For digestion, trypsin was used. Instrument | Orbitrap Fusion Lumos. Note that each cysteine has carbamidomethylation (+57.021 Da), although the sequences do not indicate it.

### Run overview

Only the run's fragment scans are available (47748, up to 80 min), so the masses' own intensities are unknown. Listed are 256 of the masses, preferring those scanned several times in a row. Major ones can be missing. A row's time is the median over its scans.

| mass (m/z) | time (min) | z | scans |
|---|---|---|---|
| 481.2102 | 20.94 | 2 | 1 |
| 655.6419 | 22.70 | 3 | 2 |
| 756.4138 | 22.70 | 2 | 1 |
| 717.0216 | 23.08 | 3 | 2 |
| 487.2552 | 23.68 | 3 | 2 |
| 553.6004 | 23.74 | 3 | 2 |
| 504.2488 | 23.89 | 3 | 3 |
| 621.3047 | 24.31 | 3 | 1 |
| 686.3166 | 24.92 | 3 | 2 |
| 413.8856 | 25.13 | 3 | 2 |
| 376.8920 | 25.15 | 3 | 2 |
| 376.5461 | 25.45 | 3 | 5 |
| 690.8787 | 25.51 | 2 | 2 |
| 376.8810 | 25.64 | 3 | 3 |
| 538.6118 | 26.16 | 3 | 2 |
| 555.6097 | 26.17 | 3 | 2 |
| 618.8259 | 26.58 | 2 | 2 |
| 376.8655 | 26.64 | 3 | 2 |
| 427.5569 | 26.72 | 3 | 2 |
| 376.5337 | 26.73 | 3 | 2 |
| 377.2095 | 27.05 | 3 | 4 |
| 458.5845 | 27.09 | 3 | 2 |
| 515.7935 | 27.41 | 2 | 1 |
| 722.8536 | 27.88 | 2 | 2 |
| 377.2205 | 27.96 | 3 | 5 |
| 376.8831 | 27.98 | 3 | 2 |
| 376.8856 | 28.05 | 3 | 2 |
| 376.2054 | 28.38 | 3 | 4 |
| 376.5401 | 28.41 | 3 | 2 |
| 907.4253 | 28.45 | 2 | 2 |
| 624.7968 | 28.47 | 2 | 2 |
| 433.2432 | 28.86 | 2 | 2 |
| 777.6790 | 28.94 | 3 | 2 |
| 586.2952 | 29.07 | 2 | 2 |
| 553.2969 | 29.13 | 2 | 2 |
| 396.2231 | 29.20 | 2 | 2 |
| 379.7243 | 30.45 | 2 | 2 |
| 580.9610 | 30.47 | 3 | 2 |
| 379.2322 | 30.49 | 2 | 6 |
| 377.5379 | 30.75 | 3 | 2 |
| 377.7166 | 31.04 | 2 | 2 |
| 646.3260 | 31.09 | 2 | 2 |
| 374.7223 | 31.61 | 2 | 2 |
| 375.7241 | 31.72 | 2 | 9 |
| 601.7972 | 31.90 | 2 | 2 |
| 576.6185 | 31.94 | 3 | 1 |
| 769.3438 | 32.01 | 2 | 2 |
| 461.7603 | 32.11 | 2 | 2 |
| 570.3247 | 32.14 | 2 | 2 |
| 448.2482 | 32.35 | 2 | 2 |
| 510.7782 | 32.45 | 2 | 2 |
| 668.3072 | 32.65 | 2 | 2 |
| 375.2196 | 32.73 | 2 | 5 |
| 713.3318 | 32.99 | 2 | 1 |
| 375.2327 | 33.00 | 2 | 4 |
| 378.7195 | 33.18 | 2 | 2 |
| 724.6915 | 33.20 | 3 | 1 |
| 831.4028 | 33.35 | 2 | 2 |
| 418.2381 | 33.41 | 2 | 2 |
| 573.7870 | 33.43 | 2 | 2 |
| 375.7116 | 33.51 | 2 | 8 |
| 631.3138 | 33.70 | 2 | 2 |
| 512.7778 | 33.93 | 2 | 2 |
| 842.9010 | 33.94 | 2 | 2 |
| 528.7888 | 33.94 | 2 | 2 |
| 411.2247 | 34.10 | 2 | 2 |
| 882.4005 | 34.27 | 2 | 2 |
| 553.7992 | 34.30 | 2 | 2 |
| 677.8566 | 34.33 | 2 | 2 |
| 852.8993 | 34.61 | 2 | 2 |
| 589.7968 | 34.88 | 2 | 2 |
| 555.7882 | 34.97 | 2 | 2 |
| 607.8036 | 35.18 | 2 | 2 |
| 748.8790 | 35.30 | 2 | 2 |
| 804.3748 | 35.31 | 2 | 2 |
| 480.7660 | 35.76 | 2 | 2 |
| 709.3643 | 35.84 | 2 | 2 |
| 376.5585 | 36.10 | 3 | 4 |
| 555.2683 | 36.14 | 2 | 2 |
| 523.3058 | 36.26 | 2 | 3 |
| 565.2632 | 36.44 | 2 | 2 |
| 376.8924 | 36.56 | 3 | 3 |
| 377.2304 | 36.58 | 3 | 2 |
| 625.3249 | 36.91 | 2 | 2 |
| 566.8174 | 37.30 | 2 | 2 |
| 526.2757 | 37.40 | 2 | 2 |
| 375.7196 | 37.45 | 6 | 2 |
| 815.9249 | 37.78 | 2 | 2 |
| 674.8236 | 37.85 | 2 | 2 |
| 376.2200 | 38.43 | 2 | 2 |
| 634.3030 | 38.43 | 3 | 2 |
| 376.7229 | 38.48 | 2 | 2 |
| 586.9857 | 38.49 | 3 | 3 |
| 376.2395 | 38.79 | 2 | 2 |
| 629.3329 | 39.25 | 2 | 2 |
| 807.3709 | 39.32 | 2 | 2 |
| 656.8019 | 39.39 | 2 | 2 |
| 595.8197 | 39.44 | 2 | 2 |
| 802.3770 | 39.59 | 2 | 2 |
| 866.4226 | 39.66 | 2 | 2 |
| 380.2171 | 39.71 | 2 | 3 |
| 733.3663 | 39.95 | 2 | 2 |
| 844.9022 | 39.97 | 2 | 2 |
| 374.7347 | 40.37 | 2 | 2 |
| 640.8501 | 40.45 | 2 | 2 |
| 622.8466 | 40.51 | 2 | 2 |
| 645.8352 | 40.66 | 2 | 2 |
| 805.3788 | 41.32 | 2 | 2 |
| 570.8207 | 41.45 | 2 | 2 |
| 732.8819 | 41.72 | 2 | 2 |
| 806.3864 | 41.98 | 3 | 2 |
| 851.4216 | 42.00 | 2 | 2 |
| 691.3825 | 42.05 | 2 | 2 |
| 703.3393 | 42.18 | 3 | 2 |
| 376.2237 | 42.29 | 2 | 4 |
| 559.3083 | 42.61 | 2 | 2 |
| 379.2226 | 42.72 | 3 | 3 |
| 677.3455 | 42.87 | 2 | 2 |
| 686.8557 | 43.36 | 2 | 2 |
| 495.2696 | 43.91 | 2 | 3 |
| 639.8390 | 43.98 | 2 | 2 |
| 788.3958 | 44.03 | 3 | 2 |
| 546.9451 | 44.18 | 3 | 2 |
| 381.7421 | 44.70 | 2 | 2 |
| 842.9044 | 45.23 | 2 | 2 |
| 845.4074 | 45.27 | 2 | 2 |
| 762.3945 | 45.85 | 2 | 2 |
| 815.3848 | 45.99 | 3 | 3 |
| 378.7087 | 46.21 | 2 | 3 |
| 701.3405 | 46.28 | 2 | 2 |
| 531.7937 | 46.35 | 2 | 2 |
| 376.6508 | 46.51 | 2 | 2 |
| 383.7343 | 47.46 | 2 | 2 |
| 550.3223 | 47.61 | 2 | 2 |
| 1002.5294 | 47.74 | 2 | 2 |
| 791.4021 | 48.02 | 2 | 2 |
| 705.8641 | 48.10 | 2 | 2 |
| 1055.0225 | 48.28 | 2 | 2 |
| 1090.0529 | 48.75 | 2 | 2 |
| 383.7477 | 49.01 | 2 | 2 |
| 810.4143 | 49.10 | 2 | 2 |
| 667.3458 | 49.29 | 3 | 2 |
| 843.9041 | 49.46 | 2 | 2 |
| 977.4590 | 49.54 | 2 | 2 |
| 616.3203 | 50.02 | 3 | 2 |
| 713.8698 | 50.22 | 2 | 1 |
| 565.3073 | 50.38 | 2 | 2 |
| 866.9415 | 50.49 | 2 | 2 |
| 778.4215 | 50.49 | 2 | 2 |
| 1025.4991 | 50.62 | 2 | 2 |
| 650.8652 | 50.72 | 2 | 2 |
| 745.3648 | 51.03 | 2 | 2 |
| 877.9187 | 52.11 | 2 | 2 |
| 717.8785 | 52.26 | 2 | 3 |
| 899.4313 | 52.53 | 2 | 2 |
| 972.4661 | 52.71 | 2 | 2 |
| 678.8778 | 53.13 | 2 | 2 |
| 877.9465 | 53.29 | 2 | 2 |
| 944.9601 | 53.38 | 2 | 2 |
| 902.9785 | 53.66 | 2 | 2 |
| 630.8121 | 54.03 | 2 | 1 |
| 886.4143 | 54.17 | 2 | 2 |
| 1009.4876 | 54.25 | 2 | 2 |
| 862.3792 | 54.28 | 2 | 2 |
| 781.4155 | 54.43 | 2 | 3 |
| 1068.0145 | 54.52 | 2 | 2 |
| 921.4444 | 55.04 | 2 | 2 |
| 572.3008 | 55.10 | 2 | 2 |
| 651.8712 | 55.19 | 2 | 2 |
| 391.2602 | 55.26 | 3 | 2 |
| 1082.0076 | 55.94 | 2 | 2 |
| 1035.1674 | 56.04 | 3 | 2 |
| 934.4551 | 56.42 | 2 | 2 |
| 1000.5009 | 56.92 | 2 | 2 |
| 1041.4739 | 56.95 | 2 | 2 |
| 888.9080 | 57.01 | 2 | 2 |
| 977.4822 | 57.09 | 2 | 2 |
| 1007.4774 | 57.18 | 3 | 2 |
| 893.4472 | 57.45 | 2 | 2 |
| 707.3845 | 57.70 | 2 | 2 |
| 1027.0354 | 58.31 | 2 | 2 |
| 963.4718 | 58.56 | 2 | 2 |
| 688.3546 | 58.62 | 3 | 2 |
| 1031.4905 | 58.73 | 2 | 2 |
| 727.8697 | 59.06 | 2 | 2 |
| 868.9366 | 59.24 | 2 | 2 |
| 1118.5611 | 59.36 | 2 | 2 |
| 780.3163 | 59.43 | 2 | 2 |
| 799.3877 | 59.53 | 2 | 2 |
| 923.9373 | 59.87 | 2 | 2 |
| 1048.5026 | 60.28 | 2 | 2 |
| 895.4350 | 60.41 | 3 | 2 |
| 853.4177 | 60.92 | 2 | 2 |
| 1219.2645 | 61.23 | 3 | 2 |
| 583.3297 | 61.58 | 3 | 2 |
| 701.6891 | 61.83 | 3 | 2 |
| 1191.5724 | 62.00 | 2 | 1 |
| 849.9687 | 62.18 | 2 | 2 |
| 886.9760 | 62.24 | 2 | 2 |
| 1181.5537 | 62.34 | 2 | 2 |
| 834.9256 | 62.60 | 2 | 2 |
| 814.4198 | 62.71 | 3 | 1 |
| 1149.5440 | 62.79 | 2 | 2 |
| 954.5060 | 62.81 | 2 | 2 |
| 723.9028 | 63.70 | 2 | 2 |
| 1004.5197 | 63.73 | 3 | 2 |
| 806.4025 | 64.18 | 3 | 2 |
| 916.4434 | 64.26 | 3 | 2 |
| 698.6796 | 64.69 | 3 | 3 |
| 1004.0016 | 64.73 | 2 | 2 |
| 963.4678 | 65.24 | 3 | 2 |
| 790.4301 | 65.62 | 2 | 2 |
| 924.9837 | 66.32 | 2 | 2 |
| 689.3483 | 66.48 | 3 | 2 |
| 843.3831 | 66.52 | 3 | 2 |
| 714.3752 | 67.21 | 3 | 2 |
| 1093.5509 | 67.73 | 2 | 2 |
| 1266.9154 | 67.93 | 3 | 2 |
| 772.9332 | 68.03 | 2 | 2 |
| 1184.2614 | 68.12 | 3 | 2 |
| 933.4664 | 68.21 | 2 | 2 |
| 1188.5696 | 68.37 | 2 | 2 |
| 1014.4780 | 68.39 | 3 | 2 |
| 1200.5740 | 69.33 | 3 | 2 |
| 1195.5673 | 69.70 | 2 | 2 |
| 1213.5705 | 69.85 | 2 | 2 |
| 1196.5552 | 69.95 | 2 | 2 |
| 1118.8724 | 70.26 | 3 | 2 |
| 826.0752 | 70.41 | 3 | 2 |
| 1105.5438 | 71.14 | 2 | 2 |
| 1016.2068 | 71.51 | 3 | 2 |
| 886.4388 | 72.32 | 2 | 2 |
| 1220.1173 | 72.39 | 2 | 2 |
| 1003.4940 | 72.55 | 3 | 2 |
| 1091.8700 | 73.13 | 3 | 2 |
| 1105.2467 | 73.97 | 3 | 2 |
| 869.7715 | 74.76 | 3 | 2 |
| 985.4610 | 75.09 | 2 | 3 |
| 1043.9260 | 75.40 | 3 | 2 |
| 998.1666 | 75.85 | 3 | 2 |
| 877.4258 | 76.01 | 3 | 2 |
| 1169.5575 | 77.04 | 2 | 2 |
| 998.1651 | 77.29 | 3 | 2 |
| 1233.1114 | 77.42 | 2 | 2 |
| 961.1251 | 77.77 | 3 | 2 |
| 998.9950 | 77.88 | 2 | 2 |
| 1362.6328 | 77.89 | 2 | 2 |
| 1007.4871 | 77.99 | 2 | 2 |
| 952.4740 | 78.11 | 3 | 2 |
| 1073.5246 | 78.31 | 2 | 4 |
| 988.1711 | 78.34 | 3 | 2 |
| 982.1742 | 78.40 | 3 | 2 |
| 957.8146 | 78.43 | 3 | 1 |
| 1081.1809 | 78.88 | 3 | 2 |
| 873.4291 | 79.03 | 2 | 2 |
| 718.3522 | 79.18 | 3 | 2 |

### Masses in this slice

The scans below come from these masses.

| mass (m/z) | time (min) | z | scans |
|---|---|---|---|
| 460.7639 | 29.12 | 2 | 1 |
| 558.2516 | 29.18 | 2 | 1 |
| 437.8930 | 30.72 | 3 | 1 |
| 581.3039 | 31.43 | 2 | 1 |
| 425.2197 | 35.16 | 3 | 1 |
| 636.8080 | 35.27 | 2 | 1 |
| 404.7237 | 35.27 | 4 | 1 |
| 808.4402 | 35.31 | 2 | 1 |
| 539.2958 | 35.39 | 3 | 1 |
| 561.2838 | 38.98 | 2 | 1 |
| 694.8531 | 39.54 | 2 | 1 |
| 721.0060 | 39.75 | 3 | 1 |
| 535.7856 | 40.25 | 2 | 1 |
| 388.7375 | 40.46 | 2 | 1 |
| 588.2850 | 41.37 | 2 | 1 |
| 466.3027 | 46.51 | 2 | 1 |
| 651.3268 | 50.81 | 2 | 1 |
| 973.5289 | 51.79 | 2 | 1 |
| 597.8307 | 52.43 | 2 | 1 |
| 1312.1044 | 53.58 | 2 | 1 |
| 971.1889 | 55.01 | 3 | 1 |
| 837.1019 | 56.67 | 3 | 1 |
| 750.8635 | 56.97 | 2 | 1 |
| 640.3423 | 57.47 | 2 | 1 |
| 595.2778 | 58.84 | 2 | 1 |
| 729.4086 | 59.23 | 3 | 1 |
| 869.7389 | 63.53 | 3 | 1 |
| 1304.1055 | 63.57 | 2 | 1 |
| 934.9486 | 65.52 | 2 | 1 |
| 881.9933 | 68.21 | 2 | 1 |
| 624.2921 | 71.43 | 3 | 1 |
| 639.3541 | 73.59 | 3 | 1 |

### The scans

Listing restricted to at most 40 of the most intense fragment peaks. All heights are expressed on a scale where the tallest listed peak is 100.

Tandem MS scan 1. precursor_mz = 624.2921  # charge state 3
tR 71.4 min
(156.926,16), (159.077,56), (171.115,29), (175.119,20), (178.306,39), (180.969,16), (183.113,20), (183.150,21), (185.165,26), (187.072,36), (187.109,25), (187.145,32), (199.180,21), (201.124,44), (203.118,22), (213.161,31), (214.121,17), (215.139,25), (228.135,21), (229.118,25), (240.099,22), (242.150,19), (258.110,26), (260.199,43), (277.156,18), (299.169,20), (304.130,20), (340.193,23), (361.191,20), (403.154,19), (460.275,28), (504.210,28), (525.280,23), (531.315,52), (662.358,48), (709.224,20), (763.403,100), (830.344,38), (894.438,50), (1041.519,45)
Rank 1: N[+0.9840]ATN[+0.9840]VEQAFMTMAAEIK (probable)
Peak identities:
159.077,a2
187.072,b2
201.124,VE-CO internal
229.118,VE internal
240.099,EQ-H2O internal
258.110,EQ internal
260.199,y2
403.154,b4
460.275,y4
531.315,y5
662.358,y6
763.403,y7
830.344,b8
894.438,y8
1041.519,y9

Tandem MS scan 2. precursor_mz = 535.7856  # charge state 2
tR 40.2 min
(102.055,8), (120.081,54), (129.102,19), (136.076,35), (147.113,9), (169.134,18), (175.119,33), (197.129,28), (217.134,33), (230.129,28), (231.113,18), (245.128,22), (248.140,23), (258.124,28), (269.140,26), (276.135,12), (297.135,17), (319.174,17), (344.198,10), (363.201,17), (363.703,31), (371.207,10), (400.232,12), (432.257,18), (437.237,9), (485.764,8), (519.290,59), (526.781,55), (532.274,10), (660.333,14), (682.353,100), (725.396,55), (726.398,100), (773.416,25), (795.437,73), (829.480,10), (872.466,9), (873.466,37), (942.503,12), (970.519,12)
Rank 1: QFIYSLGSR (secure)
Peak identities:
120.081,imm. F
136.076,imm. Y
175.119,y1
245.128,y2-NH3
248.140,a2
258.124,b2-H2O
276.135,b2
319.174,y3
371.207,b3-H2O
432.257,y4
519.290,y5
526.781,precursor-H2O++
682.353,y6
795.437,y7
942.503,y8

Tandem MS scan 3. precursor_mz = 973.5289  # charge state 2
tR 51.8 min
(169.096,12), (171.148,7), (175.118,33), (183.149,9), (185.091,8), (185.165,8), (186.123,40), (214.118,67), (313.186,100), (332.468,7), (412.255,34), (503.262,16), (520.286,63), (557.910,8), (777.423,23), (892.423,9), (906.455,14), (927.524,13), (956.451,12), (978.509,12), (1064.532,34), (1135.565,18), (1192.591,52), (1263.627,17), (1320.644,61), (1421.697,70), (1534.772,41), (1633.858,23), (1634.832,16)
Rank 1: NVVVLTGAGASAESGIPTFR (probable)
Peak identities:
175.118,y1
186.123,a2
214.118,b2
313.186,b3
412.255,b4
503.262,y4-NH3
520.286,y4
777.423,y7
906.455,y8
1064.532,y10
1135.565,y11
1192.591,y12
1263.627,y13
1320.644,y14
1421.697,y15
1534.772,y16
1633.858,y17

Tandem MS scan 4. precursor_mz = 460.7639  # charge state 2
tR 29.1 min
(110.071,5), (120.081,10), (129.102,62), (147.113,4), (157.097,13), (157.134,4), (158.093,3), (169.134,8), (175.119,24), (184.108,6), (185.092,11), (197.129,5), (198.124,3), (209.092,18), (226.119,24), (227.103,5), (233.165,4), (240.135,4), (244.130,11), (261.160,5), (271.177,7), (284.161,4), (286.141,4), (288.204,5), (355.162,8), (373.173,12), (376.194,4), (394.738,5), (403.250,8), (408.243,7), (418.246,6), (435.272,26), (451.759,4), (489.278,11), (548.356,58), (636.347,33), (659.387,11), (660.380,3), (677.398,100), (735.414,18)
Rank 1: N[+0.9840]KEIFLR (secure)
Peak identities:
120.081,imm. F
158.093,y1-NH3
175.119,y1
226.119,b2-H2O
227.103,b2-NH3
233.165,IF-CO internal
244.130,b2
261.160,IF internal
271.177,y2-NH3
288.204,y2
355.162,b3-H2O
373.173,b3
394.738,y6-NH3++
403.250,y6++
418.246,y3-NH3
435.272,y3
451.759,precursor-H2O++
548.356,y4
659.387,y5-H2O
677.398,y5

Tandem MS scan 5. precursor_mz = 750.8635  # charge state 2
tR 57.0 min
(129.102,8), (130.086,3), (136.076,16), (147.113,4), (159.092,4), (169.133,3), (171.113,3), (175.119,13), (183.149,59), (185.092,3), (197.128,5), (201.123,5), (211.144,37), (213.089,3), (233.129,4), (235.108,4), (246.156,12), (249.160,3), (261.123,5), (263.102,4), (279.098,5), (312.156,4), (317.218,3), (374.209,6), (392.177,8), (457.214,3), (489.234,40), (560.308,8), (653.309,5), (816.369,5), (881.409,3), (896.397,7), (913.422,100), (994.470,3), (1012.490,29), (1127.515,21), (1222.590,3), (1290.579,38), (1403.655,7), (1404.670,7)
Rank 1: PLYDVPYMFEAR (secure)
Peak identities:
136.076,imm. Y
169.133,VP-CO internal
175.119,y1
183.149,a2
197.128,VP internal
211.144,b2
233.129,PY-CO internal
246.156,y2
261.123,PY internal
279.098,YD internal
312.156,DVP internal
374.209,b3
457.214,y7++
489.234,b4
653.309,y5
816.369,y6
896.397,y7-NH3
913.422,y7
994.470,y8-H2O
1012.490,y8
1127.515,y9
1290.579,y10
1403.655,y11
1404.670,y11 isotope

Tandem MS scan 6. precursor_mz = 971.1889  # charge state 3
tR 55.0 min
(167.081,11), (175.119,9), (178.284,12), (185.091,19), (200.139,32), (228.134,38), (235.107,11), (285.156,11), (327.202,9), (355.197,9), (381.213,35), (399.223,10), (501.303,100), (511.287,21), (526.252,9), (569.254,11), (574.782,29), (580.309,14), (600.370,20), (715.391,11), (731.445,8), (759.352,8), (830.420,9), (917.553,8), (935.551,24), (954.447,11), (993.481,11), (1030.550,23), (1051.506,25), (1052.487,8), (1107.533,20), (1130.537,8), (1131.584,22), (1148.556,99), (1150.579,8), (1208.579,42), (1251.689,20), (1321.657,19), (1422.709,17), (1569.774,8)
Rank 1: TTNPPTSKPLTIPSITLPPSATDAFSAGK isolated at M+1 (uncertain)
Peak identities:
185.091,b2-H2O
399.223,TIPS internal
511.287,PPTSK internal
526.252,y11++
569.254,PPSATD internal
574.782,y12++
580.309,y6
830.420,y17++
954.447,y10
1051.506,y11
1130.537,y12-H2O
1148.556,y12
1251.689,b12

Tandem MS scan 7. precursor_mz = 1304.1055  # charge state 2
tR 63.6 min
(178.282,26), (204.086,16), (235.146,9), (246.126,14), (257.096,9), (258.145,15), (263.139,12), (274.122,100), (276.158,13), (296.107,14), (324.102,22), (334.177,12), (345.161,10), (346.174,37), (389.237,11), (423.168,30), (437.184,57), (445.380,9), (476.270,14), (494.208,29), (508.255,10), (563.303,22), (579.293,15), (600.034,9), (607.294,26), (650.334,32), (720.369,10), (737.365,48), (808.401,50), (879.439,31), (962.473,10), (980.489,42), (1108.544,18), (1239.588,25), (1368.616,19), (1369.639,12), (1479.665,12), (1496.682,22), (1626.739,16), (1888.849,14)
Rank 1: LCYVALDFEQEMQTAASSSSLEK (favoured); or LCYVALDFEQEMQTAASSSSIEK (outside chance)
Peak identities (best match):
246.126,a2
258.145,y2-H2O
263.139,YV internal
274.122,b2
276.158,y2
296.107,CY-CO internal
324.102,CY internal
334.177,YVA internal
389.237,y3
423.168,CYV internal
437.184,b3
476.270,y4
494.208,CYVA internal
563.303,y5
579.293,a5
607.294,b5
650.334,y6
720.369,b6
737.365,y7
808.401,y8
879.439,y9
962.473,y10-H2O
980.489,y10
1108.544,y11
1368.616,b11
1479.665,y14-NH3
1496.682,y14

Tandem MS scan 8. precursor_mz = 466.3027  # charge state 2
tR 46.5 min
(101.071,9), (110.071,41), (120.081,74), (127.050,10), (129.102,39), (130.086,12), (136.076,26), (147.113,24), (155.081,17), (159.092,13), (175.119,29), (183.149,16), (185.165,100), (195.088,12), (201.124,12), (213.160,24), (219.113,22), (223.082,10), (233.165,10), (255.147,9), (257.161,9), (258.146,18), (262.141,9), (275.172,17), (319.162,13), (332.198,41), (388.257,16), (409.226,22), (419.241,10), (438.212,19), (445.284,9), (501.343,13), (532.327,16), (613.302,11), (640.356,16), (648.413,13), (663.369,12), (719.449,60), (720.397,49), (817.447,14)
Rank 1: VIAFLLQK (secure)
Peak identities:
101.071,imm. Q
120.081,imm. F
129.102,y1-H2O
130.086,y1-NH3
147.113,y1
185.165,a2
213.160,b2
219.113,AF internal
257.161,y2-H2O
258.146,y2-NH3
275.172,y2
332.198,IAF internal
388.257,y3
445.284,IAFL internal
501.343,y4
648.413,y5
719.449,y6
Probably mixed in: LPGMLFPR, charge 2, m/z 465.77; its peaks: y1 175.119, y3 419.241, y4 532.327, y5 663.369, y7 817.447

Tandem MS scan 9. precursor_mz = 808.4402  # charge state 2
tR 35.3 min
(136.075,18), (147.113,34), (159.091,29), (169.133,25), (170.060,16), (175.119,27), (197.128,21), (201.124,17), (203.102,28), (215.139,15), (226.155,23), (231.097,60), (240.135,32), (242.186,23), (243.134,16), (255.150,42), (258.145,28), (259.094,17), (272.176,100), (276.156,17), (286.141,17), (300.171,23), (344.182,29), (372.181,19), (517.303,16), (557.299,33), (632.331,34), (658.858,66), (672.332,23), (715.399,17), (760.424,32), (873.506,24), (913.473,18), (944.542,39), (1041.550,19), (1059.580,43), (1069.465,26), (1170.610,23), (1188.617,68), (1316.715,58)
Rank 1: WLKEDALKDQIEK (secure)
Peak identities:
147.113,y1
159.091,imm. W
215.139,IE-CO internal
242.186,LK internal
243.134,IE internal
258.145,y2-H2O
272.176,a2
276.156,y2
300.171,b2
517.303,y4
557.299,b4
632.331,y5
658.858,y11++
672.332,b5
715.399,y12++
760.424,y6
873.506,y7
944.542,y8
1041.550,y9-H2O
1059.580,y9
1170.610,y10-H2O
1188.617,y10
1316.715,y11

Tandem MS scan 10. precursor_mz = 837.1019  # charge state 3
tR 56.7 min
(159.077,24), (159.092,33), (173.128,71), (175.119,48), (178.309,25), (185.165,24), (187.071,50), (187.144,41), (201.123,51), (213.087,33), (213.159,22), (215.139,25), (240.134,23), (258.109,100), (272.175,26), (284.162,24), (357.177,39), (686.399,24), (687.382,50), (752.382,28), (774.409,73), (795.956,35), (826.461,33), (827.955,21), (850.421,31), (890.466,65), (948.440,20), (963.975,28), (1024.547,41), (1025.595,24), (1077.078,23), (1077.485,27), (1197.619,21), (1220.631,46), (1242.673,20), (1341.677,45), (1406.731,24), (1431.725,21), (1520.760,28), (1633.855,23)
Rank 1: DAAVLLNLGDSVTTDHISPAGSISR (probable)
Peak identities:
159.077,a2
173.128,VT-CO internal
175.119,y1
185.165,VL-CO internal
187.071,b2
201.123,VT internal
213.159,VL internal
258.109,b3
357.177,b4
687.382,y7
774.409,y8
850.421,y17++
963.975,y19++
1024.547,y10
1077.078,y21++
1197.619,y24++
1341.677,y13

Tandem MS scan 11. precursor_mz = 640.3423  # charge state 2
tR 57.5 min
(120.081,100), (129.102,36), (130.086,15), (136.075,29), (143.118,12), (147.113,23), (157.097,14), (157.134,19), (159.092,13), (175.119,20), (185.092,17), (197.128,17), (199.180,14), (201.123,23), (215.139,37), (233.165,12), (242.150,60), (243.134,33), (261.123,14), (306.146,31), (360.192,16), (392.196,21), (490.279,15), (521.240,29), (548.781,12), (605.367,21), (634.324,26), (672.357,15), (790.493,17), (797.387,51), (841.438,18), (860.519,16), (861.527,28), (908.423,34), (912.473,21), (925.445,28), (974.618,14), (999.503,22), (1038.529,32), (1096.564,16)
Rank 1: AGILQYIENMK (secure)
Peak identities:
129.102,y1-H2O
130.086,y1-NH3
136.075,imm. Y
147.113,y1
242.150,b3
261.123,y2-NH3
392.196,y3
521.240,y4
634.324,y5
797.387,y6
908.423,y7-NH3
925.445,y7
1038.529,y8

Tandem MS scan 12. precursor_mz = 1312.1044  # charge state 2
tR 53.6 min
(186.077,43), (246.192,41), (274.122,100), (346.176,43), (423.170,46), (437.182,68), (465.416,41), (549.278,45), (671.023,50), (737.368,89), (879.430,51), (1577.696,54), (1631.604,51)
Rank 1: LCYVALDFEQEM[+15.9949]QTAASSSSIEK (outside chance); or LCYVALDFEQEM[+15.9949]QTAASSSSLEK (outside chance)
Peak identities (best match):
274.122,b2
423.170,CYV internal
437.182,b3
737.368,y7
879.430,y9

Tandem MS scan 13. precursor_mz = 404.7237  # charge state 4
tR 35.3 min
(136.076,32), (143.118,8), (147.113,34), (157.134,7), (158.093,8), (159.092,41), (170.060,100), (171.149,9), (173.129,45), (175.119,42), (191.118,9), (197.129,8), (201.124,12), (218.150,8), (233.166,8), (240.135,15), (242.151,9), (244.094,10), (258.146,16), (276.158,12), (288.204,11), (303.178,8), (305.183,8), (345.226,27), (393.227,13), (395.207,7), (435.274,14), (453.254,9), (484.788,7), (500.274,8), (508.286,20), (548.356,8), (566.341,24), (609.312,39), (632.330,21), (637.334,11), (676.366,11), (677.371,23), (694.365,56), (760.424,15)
Same neutral mass as scan 9, in a different charge state and at about the same time. The peaks in common include scan 9's y1, y2, y5 and y6.
Rank 1: WLKEDALKDQIEK (probable)
Peak identities:
147.113,y1
159.092,imm. W
258.146,y2-H2O
276.158,y2
500.274,y4-NH3
632.330,y5
760.424,y6

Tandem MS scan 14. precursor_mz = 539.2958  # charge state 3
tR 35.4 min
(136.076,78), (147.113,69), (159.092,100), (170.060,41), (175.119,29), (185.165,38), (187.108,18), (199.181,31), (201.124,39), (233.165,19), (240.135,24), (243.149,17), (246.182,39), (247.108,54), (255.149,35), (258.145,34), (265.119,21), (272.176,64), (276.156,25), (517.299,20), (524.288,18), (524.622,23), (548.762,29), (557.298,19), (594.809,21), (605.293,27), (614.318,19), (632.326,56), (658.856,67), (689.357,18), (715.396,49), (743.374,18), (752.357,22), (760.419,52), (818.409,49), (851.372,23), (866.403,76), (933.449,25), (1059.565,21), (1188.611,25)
Same neutral mass as scan 13, at another charge and at about the same time. The peaks in common include that scan's y1, y2, y5 and y6.
Rank 1: WLKEDALKDQIEK (secure)
Peak identities:
147.113,y1
159.092,imm. W
258.145,y2-H2O
272.176,a2
276.156,y2
517.299,y4
594.809,y10++
614.318,b10++
632.326,y5
658.856,y11++
715.396,y12++
743.374,b6
760.419,y6
1059.565,y9
1188.611,y10

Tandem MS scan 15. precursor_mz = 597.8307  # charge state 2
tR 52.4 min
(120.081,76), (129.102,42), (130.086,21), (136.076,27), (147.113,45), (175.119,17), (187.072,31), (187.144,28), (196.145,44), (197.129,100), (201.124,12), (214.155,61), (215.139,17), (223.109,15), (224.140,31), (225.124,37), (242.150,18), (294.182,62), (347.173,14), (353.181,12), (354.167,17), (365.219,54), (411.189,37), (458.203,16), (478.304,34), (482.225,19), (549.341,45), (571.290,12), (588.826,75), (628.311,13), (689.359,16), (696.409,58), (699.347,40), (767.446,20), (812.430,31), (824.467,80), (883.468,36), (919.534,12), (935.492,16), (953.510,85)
Rank 1: QLEGAFALAFK (secure)
Peak identities:
120.081,imm. F
129.102,y1-H2O
130.086,y1-NH3
147.113,y1
187.072,EG internal
214.155,a2
224.140,b2-H2O
225.124,b2-NH3
242.150,b2
294.182,y2
347.173,GAFA internal
353.181,b3-H2O
354.167,b3-NH3
365.219,y3
411.189,b4-NH3
478.304,y4
482.225,b5-NH3
549.341,y5
588.826,precursor-H2O++
628.311,b6-H2O
696.409,y6
699.347,b7-H2O
767.446,y7
812.430,b8-H2O
824.467,y8
883.468,b9-H2O
935.492,y9-H2O
953.510,y9

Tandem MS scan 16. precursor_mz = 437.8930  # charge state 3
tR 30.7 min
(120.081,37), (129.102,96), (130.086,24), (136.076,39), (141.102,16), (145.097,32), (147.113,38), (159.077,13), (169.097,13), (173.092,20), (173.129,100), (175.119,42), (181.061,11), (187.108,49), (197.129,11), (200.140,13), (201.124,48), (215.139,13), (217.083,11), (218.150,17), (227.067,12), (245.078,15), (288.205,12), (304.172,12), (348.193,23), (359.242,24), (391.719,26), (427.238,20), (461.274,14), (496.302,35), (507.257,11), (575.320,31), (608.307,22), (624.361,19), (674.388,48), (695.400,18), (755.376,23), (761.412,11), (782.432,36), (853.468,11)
Rank 1: EDLTASAQHALR (secure)
Peak identities:
175.119,y1
217.083,a2
227.067,b2-H2O
245.078,b2
288.205,y2
304.172,y5-NH3++
359.242,y3
391.719,y7++
427.238,y8++
496.302,y4
624.361,y5
695.400,y6
782.432,y7
853.468,y8

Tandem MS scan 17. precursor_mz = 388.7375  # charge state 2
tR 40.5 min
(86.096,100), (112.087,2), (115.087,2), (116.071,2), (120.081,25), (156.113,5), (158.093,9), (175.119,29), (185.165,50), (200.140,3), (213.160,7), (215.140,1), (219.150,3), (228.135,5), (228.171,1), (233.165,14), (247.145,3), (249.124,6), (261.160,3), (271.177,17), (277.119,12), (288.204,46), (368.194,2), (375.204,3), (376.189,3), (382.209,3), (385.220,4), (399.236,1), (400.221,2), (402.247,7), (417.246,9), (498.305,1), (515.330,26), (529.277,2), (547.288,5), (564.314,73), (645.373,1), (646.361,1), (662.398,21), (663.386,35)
Rank 1: VLFGNVK (uncertain)
Peak identities:
86.096,imm. L/I
120.081,imm. F
185.165,a2
213.160,b2
228.171,y2-H2O
233.165,LF-CO internal
261.160,LF internal
399.236,b4-H2O
400.221,y4-NH3
417.246,b4
547.288,y5-NH3
564.314,y5

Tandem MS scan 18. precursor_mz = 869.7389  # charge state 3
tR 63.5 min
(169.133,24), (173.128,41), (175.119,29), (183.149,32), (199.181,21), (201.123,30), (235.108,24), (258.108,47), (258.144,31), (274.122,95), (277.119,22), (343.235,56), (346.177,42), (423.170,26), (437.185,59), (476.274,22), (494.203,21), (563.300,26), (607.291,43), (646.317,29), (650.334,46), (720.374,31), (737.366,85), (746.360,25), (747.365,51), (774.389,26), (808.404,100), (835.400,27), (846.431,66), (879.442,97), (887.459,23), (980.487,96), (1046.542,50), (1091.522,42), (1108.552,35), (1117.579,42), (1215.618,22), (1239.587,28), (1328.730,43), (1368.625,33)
Rank 1: LCYVALDFEQEMQTAASSSSLEK (favoured); or LCYVALDFEQEMQTAASSSSIEK (outside chance)
Peak identities (best match):
173.128,SL-CO internal
201.123,SL internal
258.108,EQ internal
258.144,y2-H2O
274.122,b2
277.119,FE internal
423.170,CYV internal
437.185,b3
476.274,y4
494.203,CYVA internal
563.300,y5
607.291,b5
650.334,y6
720.374,b6
737.366,y7
808.404,y8
835.400,b7
879.442,y9
980.487,y10
1091.522,y11-NH3
1108.552,y11

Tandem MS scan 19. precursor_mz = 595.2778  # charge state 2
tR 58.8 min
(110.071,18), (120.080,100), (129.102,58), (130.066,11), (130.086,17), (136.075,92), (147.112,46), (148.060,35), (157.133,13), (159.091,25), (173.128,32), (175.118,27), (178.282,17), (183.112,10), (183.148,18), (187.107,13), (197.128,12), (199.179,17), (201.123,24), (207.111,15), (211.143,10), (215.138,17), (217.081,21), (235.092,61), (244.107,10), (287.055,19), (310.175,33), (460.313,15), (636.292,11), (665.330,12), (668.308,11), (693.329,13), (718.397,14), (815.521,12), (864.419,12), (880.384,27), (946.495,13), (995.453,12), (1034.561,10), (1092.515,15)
Rank 1: PPMIDNPDYK (probable)
Peak identities:
129.102,y1-H2O
130.086,y1-NH3
136.075,imm. Y
147.112,y1
310.175,y2
636.292,y5
668.308,b6
864.419,y7
880.384,b8
995.453,y8
1092.515,y9

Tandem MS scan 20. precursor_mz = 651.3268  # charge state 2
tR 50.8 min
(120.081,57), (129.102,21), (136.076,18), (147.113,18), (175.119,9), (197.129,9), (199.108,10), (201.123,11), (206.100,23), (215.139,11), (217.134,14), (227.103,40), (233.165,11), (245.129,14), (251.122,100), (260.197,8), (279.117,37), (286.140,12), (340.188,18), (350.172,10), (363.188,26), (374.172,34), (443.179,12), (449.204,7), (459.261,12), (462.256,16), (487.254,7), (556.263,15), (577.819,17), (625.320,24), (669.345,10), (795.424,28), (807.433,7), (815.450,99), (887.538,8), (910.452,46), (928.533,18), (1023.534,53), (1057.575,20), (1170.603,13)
Rank 1: MFLDGIYVSEK (secure)
Peak identities:
120.081,imm. F
129.102,y1-H2O
136.076,imm. Y
147.113,y1
251.122,a2
279.117,b2
286.140,LDG internal
350.172,YVS internal
363.188,y3
449.204,DGIY internal
462.256,y4
625.320,y5
795.424,y7
910.452,y8
1023.534,y9
1170.603,y10

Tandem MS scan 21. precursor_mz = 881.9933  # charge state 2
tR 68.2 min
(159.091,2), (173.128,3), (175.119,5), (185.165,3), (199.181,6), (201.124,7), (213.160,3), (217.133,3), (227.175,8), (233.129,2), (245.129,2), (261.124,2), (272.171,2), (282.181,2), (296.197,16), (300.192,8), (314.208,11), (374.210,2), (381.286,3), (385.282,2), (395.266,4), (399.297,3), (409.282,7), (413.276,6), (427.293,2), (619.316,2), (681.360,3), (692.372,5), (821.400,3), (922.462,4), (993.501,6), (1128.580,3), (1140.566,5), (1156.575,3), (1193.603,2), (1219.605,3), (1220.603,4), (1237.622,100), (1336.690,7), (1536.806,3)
Rank 1: LLSLVPFATEFQLER (secure)
Peak identities:
173.128,LS-CO internal
175.119,y1
185.165,LV-CO internal
199.181,a2
201.124,LS internal
213.160,LV internal
217.133,PF-CO internal
227.175,b2
245.129,PF internal
282.181,SLV-H2O internal
296.197,b3-H2O
300.192,SLV internal
314.208,b3
399.297,a4
409.282,b4-H2O
413.276,LSLV internal
427.293,b4
619.316,y10++
692.372,y5
922.462,y7
993.501,y8
1140.566,y9
1219.605,y10-H2O
1220.603,y10-NH3
1237.622,y10
1336.690,y11
1536.806,y13

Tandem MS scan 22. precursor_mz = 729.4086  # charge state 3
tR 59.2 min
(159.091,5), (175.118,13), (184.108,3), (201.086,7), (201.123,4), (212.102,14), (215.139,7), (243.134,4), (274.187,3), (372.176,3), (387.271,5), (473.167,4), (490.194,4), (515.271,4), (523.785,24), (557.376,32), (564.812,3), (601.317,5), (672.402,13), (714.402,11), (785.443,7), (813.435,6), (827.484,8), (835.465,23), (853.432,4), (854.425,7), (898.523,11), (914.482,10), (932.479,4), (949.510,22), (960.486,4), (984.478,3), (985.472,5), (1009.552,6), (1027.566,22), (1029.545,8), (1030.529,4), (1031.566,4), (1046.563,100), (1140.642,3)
Rank 1: LTKEELLAEIPNYDGLIVR (secure)
Peak identities:
175.118,y1
184.108,PN-CO internal
201.086,AE internal
212.102,PN internal
215.139,b2
243.134,EL internal
274.187,y2
372.176,EEL internal
387.271,y3
490.194,PNYD internal
515.271,y9-NH3++
523.785,y9++
557.376,y5
601.317,b5
672.402,y6
714.402,b6
827.484,b7
835.465,y7
898.523,b8
932.479,y8-NH3
949.510,y8
1009.552,b9-H2O
1027.566,b9
1046.563,y9
1140.642,b10

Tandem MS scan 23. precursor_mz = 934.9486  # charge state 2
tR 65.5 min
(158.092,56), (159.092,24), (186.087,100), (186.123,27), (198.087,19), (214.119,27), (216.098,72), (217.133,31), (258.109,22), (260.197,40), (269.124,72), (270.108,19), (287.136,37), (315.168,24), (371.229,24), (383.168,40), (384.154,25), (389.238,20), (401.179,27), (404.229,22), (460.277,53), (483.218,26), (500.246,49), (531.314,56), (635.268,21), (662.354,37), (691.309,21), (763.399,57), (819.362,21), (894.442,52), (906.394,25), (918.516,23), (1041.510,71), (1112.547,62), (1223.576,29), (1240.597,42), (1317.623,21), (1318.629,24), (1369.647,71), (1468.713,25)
Compared with scan 1, this peptide measures about 1.97 Da lighter. Shared peaks include scan 1's y2, y4, y5, y6, y7, y8 and y9. Moved by the same mass: that scan's b4 to 401.179.
Rank 1: NATNVEQAFMTMAAEIK (secure)
Peak identities:
158.092,a2
186.087,b2
186.123,NV-CO internal
198.087,TN-H2O internal
214.119,NV internal
216.098,TN internal
258.109,EQ internal
260.197,y2
269.124,b3-H2O
270.108,b3-NH3
287.136,b3
315.168,TNV internal
371.229,y3-H2O
383.168,b4-H2O
384.154,b4-NH3
389.238,y3
401.179,b4
460.277,y4
483.218,b5-NH3
500.246,b5
531.314,y5
662.354,y6
763.399,y7
894.442,y8
1041.510,y9
1112.547,y10
1223.576,y11-NH3
1240.597,y11
1369.647,y12
1468.713,y13

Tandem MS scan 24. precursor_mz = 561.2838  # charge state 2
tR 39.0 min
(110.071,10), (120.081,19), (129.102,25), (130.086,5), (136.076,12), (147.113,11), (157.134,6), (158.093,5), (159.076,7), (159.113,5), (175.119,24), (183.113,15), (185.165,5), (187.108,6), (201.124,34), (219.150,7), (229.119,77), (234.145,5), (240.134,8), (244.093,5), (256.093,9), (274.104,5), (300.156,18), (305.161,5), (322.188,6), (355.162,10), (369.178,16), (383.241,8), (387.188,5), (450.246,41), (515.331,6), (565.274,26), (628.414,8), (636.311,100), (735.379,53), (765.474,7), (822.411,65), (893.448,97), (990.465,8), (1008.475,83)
Rank 1: IDASVADQFR (secure)
Peak identities:
120.081,imm. F
158.093,y1-NH3
159.076,AS internal
159.113,SV-CO internal
175.119,y1
187.108,SV internal
201.124,a2
229.119,b2
244.093,DQ internal
256.093,DAS-H2O internal
274.104,DAS internal
300.156,b3
305.161,y2-NH3
322.188,y2
369.178,b4-H2O
387.188,b4
450.246,y3
565.274,y4
636.311,y5
735.379,y6
822.411,y7
893.448,y8
990.465,y9-H2O
1008.475,y9

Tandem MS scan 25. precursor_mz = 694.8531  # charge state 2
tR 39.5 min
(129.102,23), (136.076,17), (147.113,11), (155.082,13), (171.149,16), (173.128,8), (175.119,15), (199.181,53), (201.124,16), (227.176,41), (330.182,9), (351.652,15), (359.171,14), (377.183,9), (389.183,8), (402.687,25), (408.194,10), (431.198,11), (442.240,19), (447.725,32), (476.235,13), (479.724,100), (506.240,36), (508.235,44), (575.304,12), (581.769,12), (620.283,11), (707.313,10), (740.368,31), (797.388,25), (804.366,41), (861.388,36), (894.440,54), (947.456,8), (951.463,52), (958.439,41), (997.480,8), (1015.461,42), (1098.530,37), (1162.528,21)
Rank 1: LLFGPGPSNPSM[+15.9949]R (secure)
Peak identities:
155.082,GP internal
175.119,y1
199.181,a2
227.176,b2
359.171,FGPG internal
402.687,y7++
431.198,y8++
442.240,y4-CH4SO
447.725,y9-CH4SO++
476.235,y10-CH4SO++
479.724,y9++
506.240,y4
508.235,y10++
581.769,y11++
620.283,y5
707.313,y6
740.368,y7-CH4SO
797.388,y8-CH4SO
804.366,y7
861.388,y8
894.440,y9-CH4SO
951.463,y10-CH4SO
958.439,y9
1015.461,y10
1098.530,y11-CH4SO
1162.528,y11

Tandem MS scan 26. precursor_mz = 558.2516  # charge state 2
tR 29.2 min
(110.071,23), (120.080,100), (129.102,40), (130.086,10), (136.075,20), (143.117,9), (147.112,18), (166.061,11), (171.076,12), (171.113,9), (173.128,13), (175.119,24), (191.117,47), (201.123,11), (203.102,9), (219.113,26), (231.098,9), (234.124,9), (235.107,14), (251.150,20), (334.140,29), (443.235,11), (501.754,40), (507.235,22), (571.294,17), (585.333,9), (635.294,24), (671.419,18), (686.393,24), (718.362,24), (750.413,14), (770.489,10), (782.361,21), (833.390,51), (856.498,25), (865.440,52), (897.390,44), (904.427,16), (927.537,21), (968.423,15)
Rank 1: FADFQQM[+15.9949]GR (secure)
Peak identities:
120.080,imm. F
175.119,y1
191.117,a2
219.113,b2
334.140,b3
443.235,y4-CH4SO
507.235,y4
571.294,y5-CH4SO
635.294,y5
718.362,y6-CH4SO
782.361,y6
833.390,y7-CH4SO
897.390,y7
904.427,y8-CH4SO
968.423,y8

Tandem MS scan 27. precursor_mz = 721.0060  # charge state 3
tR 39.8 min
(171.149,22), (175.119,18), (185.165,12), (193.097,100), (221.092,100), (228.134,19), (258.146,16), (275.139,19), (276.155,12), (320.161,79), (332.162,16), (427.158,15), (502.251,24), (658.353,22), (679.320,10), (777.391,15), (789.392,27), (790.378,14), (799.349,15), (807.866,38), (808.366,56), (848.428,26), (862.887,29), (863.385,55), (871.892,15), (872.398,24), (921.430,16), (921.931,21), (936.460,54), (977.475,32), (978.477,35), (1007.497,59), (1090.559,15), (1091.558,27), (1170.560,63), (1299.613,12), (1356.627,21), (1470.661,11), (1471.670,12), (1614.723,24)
Rank 1: no confident match

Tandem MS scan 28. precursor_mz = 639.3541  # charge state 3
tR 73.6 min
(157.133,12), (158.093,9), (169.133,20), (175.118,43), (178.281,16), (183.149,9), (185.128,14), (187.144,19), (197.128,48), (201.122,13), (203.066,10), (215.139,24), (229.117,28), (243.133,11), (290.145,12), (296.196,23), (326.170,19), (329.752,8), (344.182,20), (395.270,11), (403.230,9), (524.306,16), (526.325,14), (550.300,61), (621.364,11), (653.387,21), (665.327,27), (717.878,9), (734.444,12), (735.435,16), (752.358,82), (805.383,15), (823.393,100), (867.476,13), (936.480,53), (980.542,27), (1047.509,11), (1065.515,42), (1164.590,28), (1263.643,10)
Rank 1: LTELPVVVELASDFLDR (secure)
Peak identities:
157.133,LA-CO internal
158.093,y1-NH3
175.118,y1
185.128,LA internal
187.144,a2
197.128,b2-H2O
201.122,VE-CO internal
203.066,SD internal
215.139,b2
229.117,VE internal
243.133,EL internal
290.145,y2
296.196,PVV internal
326.170,b3-H2O
344.182,b3
403.230,y3
524.306,PVVVE internal
550.300,y4
653.387,b6
665.327,y5
734.444,b7-H2O
752.358,y6
805.383,y7-H2O
823.393,y7
936.480,y8
1047.509,y9-H2O
1065.515,y9
1164.590,y10

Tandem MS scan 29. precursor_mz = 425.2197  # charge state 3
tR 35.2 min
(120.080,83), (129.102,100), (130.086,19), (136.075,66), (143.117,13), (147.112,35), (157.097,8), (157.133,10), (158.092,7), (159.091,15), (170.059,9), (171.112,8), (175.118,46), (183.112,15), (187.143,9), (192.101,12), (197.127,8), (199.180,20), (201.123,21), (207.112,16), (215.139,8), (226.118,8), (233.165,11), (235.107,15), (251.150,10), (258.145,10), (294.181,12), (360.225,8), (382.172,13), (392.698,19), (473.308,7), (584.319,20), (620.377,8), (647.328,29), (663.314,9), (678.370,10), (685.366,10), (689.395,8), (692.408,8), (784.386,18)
Rank 1: GVSFVHGNMLGR (probable)
Peak identities:
120.080,imm. F
129.102,a2
143.117,LG-CO internal
157.097,b2
158.092,y1-NH3
171.112,LG internal
175.118,y1
207.112,SF-CO internal
226.118,b3-H2O
235.107,SF internal
392.698,y7++
647.328,y6
784.386,y7

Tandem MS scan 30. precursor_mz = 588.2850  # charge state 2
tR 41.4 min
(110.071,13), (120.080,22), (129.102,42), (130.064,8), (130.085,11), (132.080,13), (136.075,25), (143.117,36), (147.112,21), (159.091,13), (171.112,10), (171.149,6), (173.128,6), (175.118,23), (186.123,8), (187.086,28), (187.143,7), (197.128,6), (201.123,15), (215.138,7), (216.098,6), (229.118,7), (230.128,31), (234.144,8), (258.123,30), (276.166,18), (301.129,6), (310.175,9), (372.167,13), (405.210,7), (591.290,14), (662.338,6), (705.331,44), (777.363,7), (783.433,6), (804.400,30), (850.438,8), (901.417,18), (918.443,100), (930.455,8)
Rank 1: AWNVNWETR (secure)
Peak identities:
159.091,imm. W
175.118,y1
230.128,a2
258.123,b2
276.166,y2
301.129,WN internal
372.167,b3
405.210,y3
591.290,y4
705.331,y5
804.400,y6
901.417,y7-NH3
918.443,y7

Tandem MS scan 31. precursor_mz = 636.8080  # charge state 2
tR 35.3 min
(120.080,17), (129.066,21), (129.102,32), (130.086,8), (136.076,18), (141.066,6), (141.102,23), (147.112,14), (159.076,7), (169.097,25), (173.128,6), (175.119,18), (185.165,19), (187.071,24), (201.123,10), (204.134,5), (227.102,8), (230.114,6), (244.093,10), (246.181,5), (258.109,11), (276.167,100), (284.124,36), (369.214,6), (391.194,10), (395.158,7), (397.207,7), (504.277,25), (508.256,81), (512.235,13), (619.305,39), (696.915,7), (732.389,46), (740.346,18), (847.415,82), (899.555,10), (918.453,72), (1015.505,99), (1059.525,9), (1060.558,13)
Rank 1: AGEPADIDIDTR (secure)
Peak identities:
129.066,b2
141.102,PA-CO internal
159.076,GE-CO internal
169.097,PA internal
175.119,y1
187.071,GE internal
227.102,EP internal
230.114,a3
258.109,b3
276.167,y2
284.124,GEP internal
391.194,y3
397.207,PADI internal
504.277,y4
508.256,y9++
512.235,PADID internal
619.305,y5
732.389,y6
847.415,y7
918.453,y8
1015.505,y9

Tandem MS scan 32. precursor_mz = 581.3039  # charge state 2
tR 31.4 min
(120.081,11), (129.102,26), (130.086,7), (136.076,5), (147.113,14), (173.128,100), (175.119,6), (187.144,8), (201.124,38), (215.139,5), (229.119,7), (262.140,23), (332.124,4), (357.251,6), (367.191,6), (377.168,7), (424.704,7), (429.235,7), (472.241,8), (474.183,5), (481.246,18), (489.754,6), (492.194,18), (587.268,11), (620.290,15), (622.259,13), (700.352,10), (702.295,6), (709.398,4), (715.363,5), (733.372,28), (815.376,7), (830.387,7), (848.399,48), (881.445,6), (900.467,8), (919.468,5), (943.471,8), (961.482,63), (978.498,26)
Rank 1: SIIDLKDDDK (secure)
Peak identities:
129.102,y1-H2O
130.086,y1-NH3
147.113,y1
173.128,a2
201.124,b2
229.119,ID internal
262.140,y2
367.191,y6++
377.168,y3
424.704,y7++
429.235,b4
472.241,y8-H2O++
474.183,y4-H2O
481.246,y8++
492.194,y4
620.290,y5
715.363,y6-H2O
733.372,y6
830.387,y7-H2O
848.399,y7
900.467,b8
943.471,y8-H2O
961.482,y8

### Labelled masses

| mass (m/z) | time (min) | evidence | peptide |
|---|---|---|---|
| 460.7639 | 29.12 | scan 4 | N[+0.9840]KEIFLR |
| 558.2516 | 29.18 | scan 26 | FADFQQM[+15.9949]GR |
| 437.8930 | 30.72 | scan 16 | EDLTASAQHALR |
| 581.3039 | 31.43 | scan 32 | SIIDLKDDDK |
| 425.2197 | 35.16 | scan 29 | GVSFVHGNMLGR |
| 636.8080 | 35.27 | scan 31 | AGEPADIDIDTR |
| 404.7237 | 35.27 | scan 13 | WLKEDALKDQIEK |
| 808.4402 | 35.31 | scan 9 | WLKEDALKDQIEK |
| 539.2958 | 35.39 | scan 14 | WLKEDALKDQIEK |
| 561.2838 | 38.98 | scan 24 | IDASVADQFR |
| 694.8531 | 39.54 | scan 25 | LLFGPGPSNPSM[+15.9949]R |
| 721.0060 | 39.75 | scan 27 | unlabelled |
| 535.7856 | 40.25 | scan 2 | QFIYSLGSR |
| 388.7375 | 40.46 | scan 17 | VLFGNVK (only a guess) |
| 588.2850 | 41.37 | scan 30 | AWNVNWETR |
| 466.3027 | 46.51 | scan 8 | VIAFLLQK |
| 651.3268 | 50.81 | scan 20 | MFLDGIYVSEK |
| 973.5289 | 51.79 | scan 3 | NVVVLTGAGASAESGIPTFR |
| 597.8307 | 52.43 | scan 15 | QLEGAFALAFK |
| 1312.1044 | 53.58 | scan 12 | LCYVALDFEQEM[+15.9949]QTAASSSSIEK (only a guess) |
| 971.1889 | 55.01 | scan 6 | TTNPPTSKPLTIPSITLPPSATDAFSAGK isolated at M+1 (uncertain) |
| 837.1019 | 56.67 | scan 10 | DAAVLLNLGDSVTTDHISPAGSISR |
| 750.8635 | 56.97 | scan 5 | PLYDVPYMFEAR |
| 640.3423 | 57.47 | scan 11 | AGILQYIENMK |
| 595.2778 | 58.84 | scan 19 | PPMIDNPDYK |
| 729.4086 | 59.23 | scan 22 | LTKEELLAEIPNYDGLIVR |
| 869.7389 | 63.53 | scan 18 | LCYVALDFEQEMQTAASSSSLEK (I or L uncertain) |
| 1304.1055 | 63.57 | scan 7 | LCYVALDFEQEMQTAASSSSLEK (I or L uncertain) |
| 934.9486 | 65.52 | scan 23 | NATNVEQAFMTMAAEIK |
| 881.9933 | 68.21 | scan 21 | LLSLVPFATEFQLER |
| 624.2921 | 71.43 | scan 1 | N[+0.9840]ATN[+0.9840]VEQAFMTMAAEIK |
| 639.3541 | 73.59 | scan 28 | LTELPVVVELASDFLDR |